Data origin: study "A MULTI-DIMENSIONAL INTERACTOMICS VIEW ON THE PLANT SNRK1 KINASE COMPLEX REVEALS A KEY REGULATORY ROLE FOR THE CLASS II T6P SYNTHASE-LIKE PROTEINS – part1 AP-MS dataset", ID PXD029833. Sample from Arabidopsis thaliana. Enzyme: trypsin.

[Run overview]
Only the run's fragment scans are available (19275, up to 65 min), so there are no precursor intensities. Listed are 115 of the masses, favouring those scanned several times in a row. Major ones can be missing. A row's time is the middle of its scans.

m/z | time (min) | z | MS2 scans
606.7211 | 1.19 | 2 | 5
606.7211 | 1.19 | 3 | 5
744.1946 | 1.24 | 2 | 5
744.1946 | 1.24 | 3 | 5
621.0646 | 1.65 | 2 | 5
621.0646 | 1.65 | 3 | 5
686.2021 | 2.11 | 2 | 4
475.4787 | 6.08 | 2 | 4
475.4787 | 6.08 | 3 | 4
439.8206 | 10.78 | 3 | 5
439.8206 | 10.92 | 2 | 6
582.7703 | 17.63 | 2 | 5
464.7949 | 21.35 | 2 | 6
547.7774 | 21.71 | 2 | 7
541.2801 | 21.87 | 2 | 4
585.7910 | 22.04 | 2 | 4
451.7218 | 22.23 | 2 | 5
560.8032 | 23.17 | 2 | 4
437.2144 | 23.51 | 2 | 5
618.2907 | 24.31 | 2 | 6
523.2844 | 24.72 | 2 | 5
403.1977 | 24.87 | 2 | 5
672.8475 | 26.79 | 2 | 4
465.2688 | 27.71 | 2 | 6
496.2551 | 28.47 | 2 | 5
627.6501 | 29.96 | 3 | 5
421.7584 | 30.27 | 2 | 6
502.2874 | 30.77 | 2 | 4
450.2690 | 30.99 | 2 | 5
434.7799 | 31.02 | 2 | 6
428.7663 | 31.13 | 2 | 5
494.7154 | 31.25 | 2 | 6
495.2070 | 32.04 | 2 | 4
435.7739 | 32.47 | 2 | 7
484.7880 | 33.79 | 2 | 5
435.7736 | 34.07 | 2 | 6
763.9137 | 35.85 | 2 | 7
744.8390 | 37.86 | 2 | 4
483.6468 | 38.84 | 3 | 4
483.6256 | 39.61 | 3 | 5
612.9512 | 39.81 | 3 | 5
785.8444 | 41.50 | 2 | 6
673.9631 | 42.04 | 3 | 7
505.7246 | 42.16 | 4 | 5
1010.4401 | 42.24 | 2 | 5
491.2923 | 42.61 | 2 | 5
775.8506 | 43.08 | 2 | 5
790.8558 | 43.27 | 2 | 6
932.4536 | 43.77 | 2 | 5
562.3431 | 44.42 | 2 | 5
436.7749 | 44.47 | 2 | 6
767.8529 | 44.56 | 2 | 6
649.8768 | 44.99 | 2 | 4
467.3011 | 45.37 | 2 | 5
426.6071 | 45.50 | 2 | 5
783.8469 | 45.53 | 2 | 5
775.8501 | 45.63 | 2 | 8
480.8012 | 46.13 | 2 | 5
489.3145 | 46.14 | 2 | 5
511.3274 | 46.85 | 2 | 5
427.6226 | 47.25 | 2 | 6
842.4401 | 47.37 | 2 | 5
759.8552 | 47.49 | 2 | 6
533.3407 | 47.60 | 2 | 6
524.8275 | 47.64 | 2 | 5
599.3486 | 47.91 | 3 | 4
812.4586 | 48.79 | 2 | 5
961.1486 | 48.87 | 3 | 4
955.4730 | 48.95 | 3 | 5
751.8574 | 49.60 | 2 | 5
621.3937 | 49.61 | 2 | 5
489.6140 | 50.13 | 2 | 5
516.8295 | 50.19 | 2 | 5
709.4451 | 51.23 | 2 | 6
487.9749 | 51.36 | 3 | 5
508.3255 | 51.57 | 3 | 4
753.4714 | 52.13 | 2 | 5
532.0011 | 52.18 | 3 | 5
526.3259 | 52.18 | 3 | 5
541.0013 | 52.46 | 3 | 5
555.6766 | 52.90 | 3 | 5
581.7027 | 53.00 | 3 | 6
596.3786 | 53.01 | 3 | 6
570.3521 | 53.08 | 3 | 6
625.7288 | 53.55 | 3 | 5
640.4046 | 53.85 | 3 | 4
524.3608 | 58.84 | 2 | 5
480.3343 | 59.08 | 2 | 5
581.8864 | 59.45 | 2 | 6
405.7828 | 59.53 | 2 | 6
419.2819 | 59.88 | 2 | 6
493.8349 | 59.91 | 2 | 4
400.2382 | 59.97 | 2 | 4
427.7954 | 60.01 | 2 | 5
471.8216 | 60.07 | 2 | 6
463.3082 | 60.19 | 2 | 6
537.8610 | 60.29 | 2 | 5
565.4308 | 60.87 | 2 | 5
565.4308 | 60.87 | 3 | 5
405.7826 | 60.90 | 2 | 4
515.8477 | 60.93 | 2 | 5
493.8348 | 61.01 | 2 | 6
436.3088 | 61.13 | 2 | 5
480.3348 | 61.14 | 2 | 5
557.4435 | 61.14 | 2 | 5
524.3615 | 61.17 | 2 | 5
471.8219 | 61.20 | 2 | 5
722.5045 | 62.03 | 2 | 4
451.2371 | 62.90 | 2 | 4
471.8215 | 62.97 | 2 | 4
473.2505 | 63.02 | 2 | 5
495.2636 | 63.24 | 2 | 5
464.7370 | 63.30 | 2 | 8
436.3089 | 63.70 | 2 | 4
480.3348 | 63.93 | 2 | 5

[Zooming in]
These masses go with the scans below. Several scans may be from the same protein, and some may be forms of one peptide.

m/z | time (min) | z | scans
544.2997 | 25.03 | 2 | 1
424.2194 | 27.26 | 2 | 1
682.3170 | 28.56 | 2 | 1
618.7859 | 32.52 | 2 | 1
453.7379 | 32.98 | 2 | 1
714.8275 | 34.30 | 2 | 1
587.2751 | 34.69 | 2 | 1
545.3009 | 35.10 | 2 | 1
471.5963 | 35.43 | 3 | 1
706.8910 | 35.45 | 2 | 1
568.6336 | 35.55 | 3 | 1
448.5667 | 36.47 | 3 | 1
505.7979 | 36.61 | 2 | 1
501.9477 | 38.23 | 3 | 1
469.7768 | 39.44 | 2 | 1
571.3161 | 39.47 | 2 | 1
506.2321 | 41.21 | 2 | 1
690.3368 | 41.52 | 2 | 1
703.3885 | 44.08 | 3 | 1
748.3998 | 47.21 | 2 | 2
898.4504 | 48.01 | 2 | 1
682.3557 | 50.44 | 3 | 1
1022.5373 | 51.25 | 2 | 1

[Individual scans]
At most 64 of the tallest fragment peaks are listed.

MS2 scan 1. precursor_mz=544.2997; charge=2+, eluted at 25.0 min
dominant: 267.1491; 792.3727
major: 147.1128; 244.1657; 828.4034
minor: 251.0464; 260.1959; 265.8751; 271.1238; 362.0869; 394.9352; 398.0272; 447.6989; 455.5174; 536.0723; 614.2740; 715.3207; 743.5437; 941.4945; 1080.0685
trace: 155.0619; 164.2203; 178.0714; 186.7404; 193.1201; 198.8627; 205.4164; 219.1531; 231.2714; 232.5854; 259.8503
Ranking:
1. MRPNDTILK (98%)
Matched peaks: b7+ (828.4034); y1+ (147.1128); b8+ (941.4945); b6+ (715.3207); y2+ (260.1959); b5+ (614.2740); b2-NH3+ (271.1238)

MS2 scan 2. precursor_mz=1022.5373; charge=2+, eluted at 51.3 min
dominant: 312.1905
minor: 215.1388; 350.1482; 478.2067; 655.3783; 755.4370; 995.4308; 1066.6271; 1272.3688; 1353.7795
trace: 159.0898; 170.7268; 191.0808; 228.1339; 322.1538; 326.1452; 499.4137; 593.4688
Ranking:
1. YWQVNGMVGQLLSAGKPPV (90%)
Matched peaks: y3+ (312.1905); y2+ (215.1388); b3+ (478.2067); b2+ (350.1482); y11+ (1066.6271); y14+ (1353.7795); y7+ (655.3783); a2+ (322.1538); int. QV (228.1339); imm. W (159.0898)

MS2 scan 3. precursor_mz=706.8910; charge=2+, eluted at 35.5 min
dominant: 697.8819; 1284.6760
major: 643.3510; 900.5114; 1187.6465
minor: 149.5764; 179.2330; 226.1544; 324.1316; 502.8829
Ranking:
1. KPSAEDEIVVAVR (90%)
Matched peaks: p-H2O++ (697.8819); y12+ (1284.6760); y11+ (1187.6465); y8+ (900.5114); b2+ (226.1544)

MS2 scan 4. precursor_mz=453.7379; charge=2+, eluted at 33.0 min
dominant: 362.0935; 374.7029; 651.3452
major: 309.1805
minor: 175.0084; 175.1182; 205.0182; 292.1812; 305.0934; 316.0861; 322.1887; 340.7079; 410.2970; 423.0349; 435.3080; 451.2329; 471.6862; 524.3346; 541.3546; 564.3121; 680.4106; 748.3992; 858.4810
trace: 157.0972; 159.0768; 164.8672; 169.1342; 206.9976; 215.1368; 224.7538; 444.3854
Ranking:
1. TGPSLEFR (99%)
Matched peaks: y5+ (651.3452); y6++ (374.7029); y2+ (322.1887); y6+ (748.3992); y4+ (564.3121); y1+ (175.1182); y3+ (451.2329); b2+ (159.0768)

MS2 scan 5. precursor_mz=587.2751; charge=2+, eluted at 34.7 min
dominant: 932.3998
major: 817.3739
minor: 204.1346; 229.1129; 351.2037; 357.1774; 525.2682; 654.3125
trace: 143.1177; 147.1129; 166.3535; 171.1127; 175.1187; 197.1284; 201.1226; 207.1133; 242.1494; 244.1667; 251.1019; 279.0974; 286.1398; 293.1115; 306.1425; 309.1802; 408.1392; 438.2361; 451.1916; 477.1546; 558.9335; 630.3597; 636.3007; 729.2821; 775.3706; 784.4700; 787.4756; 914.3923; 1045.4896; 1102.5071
Ranking:
1. AGLDYESSFGK (99%)
Matched peaks: y8+ (932.3998); y7+ (817.3739); y5+ (525.2682); y6+ (654.3125); y3+ (351.2037); b4+ (357.1774); y2+ (204.1346); y4+ (438.2361); b3+ (242.1494); int. GL-CO (143.1177); y10+ (1102.5071); y6-H2O+ (636.3007); int. DY-CO (251.1019); y9+ (1045.4896); int. GLD (286.1398); y1+ (147.1129); int. GL (171.1127); int. YE (293.1115); y8-H2O+ (914.3923); int. DY (279.0974); int. DYE (408.1392)

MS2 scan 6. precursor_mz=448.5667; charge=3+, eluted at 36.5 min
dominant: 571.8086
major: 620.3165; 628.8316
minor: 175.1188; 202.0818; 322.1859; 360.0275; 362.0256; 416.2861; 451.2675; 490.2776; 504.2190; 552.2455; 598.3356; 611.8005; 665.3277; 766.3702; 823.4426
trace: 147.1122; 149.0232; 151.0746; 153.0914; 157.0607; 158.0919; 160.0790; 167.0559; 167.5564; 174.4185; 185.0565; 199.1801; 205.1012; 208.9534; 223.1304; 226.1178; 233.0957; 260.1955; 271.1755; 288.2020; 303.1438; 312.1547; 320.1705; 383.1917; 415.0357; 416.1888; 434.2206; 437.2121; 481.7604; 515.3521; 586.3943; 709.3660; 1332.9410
Ranking:
1. SNYRPQFYLR (99%)
Matched peaks: y8++ (571.8086); y9-NH3++ (620.3165); y9++ (628.8316); y6+ (823.4426); y3+ (451.2675); y4+ (598.3356); y1+ (175.1188); y7++ (490.2776); b2+ (202.0818); b4-NH3+ (504.2190); y2+ (288.2020); y5-NH3+ (709.3660); b2-NH3+ (185.0565); y7-NH3++ (481.7604); int. PQ (226.1178); y2-NH3+ (271.1755); int. YR (320.1705); y1-NH3+ (158.0919)

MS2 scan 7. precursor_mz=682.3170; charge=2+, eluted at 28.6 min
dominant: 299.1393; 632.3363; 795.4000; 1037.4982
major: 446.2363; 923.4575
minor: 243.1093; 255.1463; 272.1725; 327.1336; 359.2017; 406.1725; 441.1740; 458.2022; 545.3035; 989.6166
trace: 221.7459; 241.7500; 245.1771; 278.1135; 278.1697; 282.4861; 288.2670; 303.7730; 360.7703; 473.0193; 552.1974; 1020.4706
Ranking:
1. YYNQYSVSSPR (99%)
Matched peaks: y7+ (795.4000); y9+ (1037.4982); y6+ (632.3363); a2+ (299.1393); y8+ (923.4575); y4+ (446.2363); b2+ (327.1336); y5+ (545.3035); int. NQ (243.1093); b3+ (441.1740); int. YNQ (406.1725); y2+ (272.1725); y2-NH3+ (255.1463); y3+ (359.2017); y9-NH3+ (1020.4706); int. YN (278.1135)

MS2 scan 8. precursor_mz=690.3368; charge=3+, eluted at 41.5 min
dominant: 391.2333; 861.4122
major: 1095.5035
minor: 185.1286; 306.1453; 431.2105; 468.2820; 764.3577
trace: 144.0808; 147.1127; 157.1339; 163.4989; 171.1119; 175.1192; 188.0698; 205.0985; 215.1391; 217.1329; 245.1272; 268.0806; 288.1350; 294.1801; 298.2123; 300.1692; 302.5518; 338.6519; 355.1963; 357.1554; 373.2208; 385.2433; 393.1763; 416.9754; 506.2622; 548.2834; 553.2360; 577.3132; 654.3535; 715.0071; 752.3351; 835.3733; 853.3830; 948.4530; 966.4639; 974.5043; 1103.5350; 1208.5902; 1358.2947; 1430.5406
Ranking:
1. ASQEHAGATLELPSEEMLR (99%)
Matched peaks: y7+ (861.4122); b11+ (1095.5035); y7++ (431.2105); y6+ (764.3577); b9-H2O+ (835.3733); b9+ (853.3830); b8+ (752.3351); y8+ (974.5043); b10+ (966.4639); b12+ (1208.5902); b10-H2O+ (948.4530); y9+ (1103.5350); b5+ (553.2360); y4+ (548.2834); int. TL (215.1391); y1+ (175.1192)

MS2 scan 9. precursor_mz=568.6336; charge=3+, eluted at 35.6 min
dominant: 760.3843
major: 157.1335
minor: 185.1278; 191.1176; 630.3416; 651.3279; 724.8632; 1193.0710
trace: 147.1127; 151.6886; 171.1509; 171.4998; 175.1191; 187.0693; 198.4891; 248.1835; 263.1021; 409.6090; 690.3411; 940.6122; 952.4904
Ranking:
1. AIAFDEIDKAPEEKK (90%)
Matched peaks: b7+ (760.3843); a2+ (157.1335); b2+ (185.1278); y5+ (630.3416); y12++ (724.8632); y11++ (651.3279); y1+ (147.1127); int. FD (263.1021)

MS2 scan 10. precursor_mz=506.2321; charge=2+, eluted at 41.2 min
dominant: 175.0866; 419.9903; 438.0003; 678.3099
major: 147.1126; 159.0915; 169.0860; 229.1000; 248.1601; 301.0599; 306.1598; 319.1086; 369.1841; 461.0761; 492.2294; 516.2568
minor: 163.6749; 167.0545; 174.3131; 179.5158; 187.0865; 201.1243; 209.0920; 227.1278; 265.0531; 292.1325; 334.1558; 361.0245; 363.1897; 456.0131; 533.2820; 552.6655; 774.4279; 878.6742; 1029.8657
Ranking:
1. FWWEDTK (98%)
Matched peaks: y5+ (678.3099); a2+ (306.1598); y2+ (248.1601); imm. W (159.0915); y1+ (147.1126); y4+ (492.2294); b2+ (334.1558); y3+ (363.1897)

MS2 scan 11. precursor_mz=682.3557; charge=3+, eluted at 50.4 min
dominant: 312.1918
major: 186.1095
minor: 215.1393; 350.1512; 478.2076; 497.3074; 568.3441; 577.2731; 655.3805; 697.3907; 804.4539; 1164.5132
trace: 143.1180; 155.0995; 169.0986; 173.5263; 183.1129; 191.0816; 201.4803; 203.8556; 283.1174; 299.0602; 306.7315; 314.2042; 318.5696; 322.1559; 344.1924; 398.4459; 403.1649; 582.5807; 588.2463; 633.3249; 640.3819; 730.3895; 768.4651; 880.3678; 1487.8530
Compared with scan 2, the neutral mass is about 0.99 Da heavier. The peaks in common include scan 2's b2+, b3+, y2+, y3+ and y7+.
Ranking:
1. YWQVN(deam)GMVGQLLSAGKPPV (90%)
Matched peaks: y3+ (312.1918); y7+ (655.3805); y2+ (215.1393); b2+ (350.1512); y6+ (568.3441); y5+ (497.3074); b3+ (478.2076); b10+ (1164.5132); b4+ (577.2731); b7+ (880.3678); y8+ (768.4651); int. SAGK (344.1924); a2+ (322.1559); int. VN(deam)GM (403.1649)

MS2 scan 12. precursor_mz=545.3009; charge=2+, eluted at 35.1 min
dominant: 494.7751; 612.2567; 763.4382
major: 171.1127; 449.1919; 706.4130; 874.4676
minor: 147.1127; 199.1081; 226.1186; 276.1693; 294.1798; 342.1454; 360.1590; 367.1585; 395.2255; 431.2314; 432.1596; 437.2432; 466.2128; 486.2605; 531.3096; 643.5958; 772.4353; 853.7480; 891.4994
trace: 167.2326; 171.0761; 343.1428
Ranking:
1. TPQGPTLTFK (99%)
Matched peaks: y7+ (763.4382); y9++ (494.7751); y8-NH3+ (874.4676); y6+ (706.4130); a2+ (171.1127); y3+ (395.2255); y2+ (294.1798); b2+ (199.1081); y8+ (891.4994); y8-H2O++ (437.2432); y1+ (147.1127); y9-NH3++ (486.2605); int. PQ (226.1186); b4-NH3+ (367.1585); y2-H2O+ (276.1693)

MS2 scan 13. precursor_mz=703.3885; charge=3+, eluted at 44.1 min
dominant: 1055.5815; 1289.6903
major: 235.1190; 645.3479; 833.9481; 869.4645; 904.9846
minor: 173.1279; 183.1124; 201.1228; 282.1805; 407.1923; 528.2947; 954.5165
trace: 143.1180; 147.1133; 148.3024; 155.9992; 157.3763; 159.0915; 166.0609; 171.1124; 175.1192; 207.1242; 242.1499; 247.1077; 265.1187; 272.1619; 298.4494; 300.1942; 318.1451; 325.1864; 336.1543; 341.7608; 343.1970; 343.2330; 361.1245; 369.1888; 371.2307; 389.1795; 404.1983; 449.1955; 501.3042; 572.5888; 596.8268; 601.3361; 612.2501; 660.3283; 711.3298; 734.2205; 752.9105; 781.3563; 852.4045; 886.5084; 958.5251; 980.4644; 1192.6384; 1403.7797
Ranking:
1. VTVAAYTIPHPSLEQVNIR (99%)
Matched peaks: y9+ (1055.5815); y11+ (1289.6903); y11++ (645.3479); y15++ (869.4645); y16++ (904.9846); y14++ (833.9481); int. PH (235.1190); y17++ (954.5165); a2+ (173.1279); b2+ (201.1228); b3-H2O+ (282.1805); b2-H2O+ (183.1124); int. AAYT (407.1923); y9++ (528.2947); int. AYT (336.1543); int. VA (171.1124); int. TVAA (343.1970); int. PH-CO (207.1242); int. VAA (242.1499); y1+ (175.1192); y10+ (1192.6384); y10++ (596.8268); int. TVA (272.1619); y8+ (958.5251); b3+ (300.1942); int. AYT-H2O (318.1451); int. YT-H2O (247.1077); a4+ (343.2330); int. VA-CO (143.1180); b4+ (371.2307); int. YT (265.1187)

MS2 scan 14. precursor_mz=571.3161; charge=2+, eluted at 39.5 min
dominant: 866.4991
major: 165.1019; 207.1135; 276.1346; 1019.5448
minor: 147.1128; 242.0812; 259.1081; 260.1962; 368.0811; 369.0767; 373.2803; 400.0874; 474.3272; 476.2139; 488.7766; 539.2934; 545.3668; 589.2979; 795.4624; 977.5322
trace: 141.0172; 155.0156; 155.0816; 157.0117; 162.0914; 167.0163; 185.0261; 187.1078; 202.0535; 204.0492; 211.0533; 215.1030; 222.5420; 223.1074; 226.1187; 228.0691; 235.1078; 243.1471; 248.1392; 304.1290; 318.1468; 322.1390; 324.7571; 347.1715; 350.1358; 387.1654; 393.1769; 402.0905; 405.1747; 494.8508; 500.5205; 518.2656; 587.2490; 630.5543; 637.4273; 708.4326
Ranking:
1. FQASYATILK (99%)
Matched peaks: y8+ (866.4991); int. YA-CO (207.1135); b2+ (276.1346); y7+ (795.4624); y9-NH3+ (977.5322); b2-NH3+ (259.1081); y9-H2O++ (488.7766); y2+ (260.1962); y1+ (147.1128); y5+ (545.3668); y4+ (474.3272); y3+ (373.2803); int. YA (235.1078); int. ASY (322.1390); b3+ (347.1715); int. ASY-H2O (304.1290); y6+ (708.4326); a2+ (248.1392); int. ASYA (393.1769)

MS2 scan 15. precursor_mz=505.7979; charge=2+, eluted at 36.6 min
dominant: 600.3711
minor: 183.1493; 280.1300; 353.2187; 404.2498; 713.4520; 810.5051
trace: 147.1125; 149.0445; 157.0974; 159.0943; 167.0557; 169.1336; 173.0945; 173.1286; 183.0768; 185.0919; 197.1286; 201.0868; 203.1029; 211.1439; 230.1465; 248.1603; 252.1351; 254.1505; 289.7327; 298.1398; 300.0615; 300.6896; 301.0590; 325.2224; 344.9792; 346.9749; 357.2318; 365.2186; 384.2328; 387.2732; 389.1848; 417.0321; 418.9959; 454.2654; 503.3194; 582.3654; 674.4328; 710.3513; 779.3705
Ranking:
1. (ac)-ASPIPVGVTK (99%)
Matched peaks: y6+ (600.3711); int. PI-CO (183.1493); y8+ (810.5051); b3-H2O+ (280.1300); y4+ (404.2498); int. PVGV (353.2187); y7+ (713.4520); int. PI (211.1439); y2+ (248.1603); int. SP (185.0919); int. VG (157.0974); y6++ (300.6896); y6-H2O+ (582.3654); int. PV-CO (169.1336); int. PVG (254.1505); b3+ (298.1398); y5+ (503.3194); y1+ (147.1125); int. PV (197.1286); int. PVGVT (454.2654); b2+ (201.0868); y7++ (357.2318); b2-H2O+ (183.0768); y2-H2O+ (230.1465); a2+ (173.0945)

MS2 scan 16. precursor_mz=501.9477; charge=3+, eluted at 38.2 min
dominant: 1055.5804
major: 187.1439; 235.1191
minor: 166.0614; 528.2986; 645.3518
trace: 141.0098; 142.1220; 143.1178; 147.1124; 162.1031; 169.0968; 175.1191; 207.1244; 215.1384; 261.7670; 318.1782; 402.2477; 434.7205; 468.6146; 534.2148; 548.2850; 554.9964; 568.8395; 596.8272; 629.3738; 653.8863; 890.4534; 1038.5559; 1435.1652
Compared with scan 13, this peptide measures about 604.32 Da lighter. Recurring here: scan 13's y1+, y9+, y9++, y10++ and y11++.
Ranking:
1. TIPHPSLEQVNIR (99%)
Matched peaks: y9+ (1055.5804); a2+ (187.1439); int. PH (235.1191); y9++ (528.2986); y11++ (645.3518); y9-NH3+ (1038.5559); y5+ (629.3738); y10++ (596.8272); int. PH-CO (207.1244); y1+ (175.1191); b2+ (215.1384); y3+ (402.2477)

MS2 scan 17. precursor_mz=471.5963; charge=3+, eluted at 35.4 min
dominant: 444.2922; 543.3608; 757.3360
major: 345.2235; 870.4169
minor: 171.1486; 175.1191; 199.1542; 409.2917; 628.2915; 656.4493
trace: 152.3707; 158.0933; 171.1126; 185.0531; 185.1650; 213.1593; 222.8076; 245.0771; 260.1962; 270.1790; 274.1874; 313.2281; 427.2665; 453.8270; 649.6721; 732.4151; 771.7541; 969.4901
Ranking:
1. KPSAEDEIVVAVR (99%)
Matched peaks: y4+ (444.2922); y5+ (543.3608); b7+ (757.3360); b8+ (870.4169); y3+ (345.2235); b6+ (628.2915); y1+ (175.1191); y6+ (656.4493); int. IV-CO (185.1650); y2+ (274.1874); b9+ (969.4901); y4-NH3+ (427.2665); int. VVA (270.1790); int. VA (171.1126); int. ED (245.0771); int. IV (213.1593); y1-NH3+ (158.0933)

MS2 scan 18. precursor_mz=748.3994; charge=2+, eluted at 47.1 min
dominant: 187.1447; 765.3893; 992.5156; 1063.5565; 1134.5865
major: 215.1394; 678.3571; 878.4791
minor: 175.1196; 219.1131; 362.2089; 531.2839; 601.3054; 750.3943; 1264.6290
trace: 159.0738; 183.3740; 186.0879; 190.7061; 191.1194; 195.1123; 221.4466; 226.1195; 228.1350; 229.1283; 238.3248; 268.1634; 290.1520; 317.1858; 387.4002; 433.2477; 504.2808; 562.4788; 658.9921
Ranking:
1. TLFAANLSFNIER (99%)
Matched peaks: y9+ (1063.5565); y6+ (765.3893); y10+ (1134.5865); y8+ (992.5156); a2+ (187.1447); b2+ (215.1394); y7+ (878.4791); y5+ (678.3571); b3+ (362.2089); int. FA (219.1131); y11-NH3+ (1264.6290); y1+ (175.1196); b6-NH3+ (601.3054); y4+ (531.2839); b4+ (433.2477); int. FAA (290.1520); int. NL (228.1350); b5+ (504.2808); int. FA-CO (191.1194); int. AN (186.0879)

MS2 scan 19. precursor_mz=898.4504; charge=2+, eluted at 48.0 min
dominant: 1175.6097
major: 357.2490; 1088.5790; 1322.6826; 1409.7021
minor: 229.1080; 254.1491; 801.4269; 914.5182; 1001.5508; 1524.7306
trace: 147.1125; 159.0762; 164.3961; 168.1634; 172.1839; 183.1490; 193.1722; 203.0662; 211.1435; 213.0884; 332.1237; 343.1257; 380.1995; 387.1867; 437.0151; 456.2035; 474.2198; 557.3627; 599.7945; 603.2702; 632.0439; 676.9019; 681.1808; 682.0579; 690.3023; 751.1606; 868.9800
Ranking:
1. GTLDSFSSSLEDSLPIK (99%)
Matched peaks: y11+ (1175.6097); y3+ (357.2490); y12+ (1322.6826); y13+ (1409.7021); y10+ (1088.5790); y14+ (1524.7306); b3-H2O+ (254.1491); y8+ (914.5182); y9+ (1001.5508); y7+ (801.4269); y5+ (557.3627); b5+ (474.2198); y1+ (147.1125); b4+ (387.1867); b2+ (159.0762); b7-H2O+ (690.3023); int. LP-CO (183.1490); int. DS (203.0662); b6-H2O+ (603.2702); int. LP (211.1435); b5-H2O+ (456.2035)

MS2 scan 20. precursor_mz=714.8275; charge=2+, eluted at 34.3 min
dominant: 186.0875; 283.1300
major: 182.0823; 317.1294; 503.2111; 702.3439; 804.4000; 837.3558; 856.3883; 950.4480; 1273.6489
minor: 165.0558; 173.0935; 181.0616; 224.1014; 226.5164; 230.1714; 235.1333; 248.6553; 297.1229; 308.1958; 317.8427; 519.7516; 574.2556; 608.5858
Ranking:
1. GQMQKPFEEATY (85%)
Matched peaks: b2+ (186.0875); y2+ (283.1300); y1+ (182.0823); b3+ (317.1294); int. PFEEA (574.2556)

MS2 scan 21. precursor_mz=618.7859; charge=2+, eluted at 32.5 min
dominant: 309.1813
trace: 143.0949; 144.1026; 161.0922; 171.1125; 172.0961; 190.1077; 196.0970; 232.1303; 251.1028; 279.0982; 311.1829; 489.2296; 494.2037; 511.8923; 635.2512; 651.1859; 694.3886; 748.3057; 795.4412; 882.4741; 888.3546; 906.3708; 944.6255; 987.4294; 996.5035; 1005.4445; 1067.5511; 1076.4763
Ranking:
1. DYAFHNGTVAAA (90%)
Matched peaks: b8+ (906.3708); b9+ (1005.4445); b9-H2O+ (987.4294); a2+ (251.1028); y2+ (161.0922); b10+ (1076.4763); b2+ (279.0982); y3+ (232.1303); b6+ (748.3057)

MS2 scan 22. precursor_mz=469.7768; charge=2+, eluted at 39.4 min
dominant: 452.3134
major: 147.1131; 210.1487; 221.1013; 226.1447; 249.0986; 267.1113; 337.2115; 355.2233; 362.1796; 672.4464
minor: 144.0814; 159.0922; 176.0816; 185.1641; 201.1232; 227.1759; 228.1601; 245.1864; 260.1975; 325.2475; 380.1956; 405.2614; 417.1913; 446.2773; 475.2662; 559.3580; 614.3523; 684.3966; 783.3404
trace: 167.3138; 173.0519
Ranking:
1. EHLLWLK (99%)
Matched peaks: b2-H2O+ (249.0986); y5+ (672.4464); b3-H2O+ (362.1796); b2+ (267.1113); y1+ (147.1131); b4-H2O+ (475.2662); y3+ (446.2773); y2+ (260.1975); y4+ (559.3580); imm. W (159.0922); y6++ (405.2614); b3+ (380.1956); int. LL (227.1759)

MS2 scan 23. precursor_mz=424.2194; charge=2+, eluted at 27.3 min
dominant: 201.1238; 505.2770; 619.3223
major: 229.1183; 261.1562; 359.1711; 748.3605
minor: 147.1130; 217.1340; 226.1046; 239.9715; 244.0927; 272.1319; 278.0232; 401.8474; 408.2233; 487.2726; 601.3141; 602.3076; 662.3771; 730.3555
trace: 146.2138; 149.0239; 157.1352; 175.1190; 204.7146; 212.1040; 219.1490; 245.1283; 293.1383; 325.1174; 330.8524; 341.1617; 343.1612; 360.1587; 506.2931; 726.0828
Ranking:
1. VENPFNK (99%)
Matched peaks: a2+ (201.1238); y4+ (505.2770); y5+ (619.3223); b2+ (229.1183); y6+ (748.3605); y2+ (261.1562); int. NPF (359.1711); y3+ (408.2233); y6-H2O+ (730.3555); y1+ (147.1130); int. PF-CO (217.1340); int. EN (244.0927); b3+ (343.1612); int. PF (245.1283); int. NP (212.1040)

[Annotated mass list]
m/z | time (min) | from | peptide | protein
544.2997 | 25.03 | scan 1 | MRPNDTILK | At1g07360
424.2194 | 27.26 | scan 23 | VENPFNK | O3L6
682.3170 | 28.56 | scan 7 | YYNQYSVSSPR | FLZ1
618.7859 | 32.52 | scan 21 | DYAFHNGTVAAA | FLZ1
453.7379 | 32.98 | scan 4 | TGPSLEFR | AT5g05990/K18J17_19 (Q9FI87)
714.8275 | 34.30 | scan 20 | GQMQKPFEEATY | PIN1
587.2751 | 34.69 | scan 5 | AGLDYESSFGK | At1g07360 (or a close relative)
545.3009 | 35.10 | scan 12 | TPQGPTLTFK | PPAN
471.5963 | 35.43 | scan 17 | KPSAEDEIVVAVR | BOB1
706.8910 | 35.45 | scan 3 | KPSAEDEIVVAVR | BOB1
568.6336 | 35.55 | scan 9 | AIAFDEIDKAPEEKK | TUFA
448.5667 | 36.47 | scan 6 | SNYRPQFYLR | TUFA
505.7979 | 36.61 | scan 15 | (ac)-ASPIPVGVTK | TIM10
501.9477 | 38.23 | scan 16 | TIPHPSLEQVNIR | hypothetical protein (A0A178VLX5)
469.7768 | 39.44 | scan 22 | EHLLWLK | AT5g05990/K18J17_19 (Q9FI87)
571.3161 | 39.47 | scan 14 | FQASYATILK | SRP14
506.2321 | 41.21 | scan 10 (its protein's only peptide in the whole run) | FWWEDTK | Uncharacterized protein (A0A178VE73) (rests on one peptide)
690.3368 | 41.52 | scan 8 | ASQEHAGATLELPSEEMLR | hypothetical protein (A0A384KE42)
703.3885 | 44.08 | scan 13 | VTVAAYTIPHPSLEQVNIR | hypothetical protein (A0A178VLX5)
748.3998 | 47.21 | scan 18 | TLFAANLSFNIER | NUCL1
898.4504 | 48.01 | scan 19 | GTLDSFSSSLEDSLPIK | O3L6
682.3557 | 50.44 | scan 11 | YWQVN(deam)GMVGQLLSAGKPPV | TIM10
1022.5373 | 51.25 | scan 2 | YWQVNGMVGQLLSAGKPPV | TIM10

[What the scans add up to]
- Scans 1 and 5: 2 peptides of Zinc finger CCCH domain-containing protein 4 (At1g07360, Q9LNV5). These scans cover residues 128-147 of its 481 residues. 1 of the peptides could also come from a close relative.
- Scans 2, 11 and 15: 2 peptides of Mitochondrial import inner membrane translocase subunit TIM10 (TIM10, Q9ZW33). These scans cover residues 2-11 and 65-83 of its 83 residues.
- Scans 4 and 22: 2 peptides of AT5g05990/K18J17_19 (At5g05990, Q9FI87). These scans cover residues 166-173 and 245-251 of its 259 residues.
- Scans 6 and 9: 2 peptides of Elongation factor Tu, mitochondrial (TUFA, Q9ZT91). These scans cover residues 99-113 and 385-394 of its 454 residues.
- Scans 7 and 21: 2 peptides of FCS-Like Zinc finger 1 (FLZ1, Q9FGQ9). These scans cover residues 68-78 and 166-177 of its 177 residues.
- Scans 13 and 16: 2 peptides of hypothetical protein (AXX17_At2g25620, A0A178VLX5). These scans cover residues 37-55 of its 122 residues.
- Scans 19 and 23: 2 peptides of Protein OXIDATIVE STRESS 3 LIKE 6 (O3L6, Q945P6). These scans cover residues 92-108 and 138-144 of its 245 residues.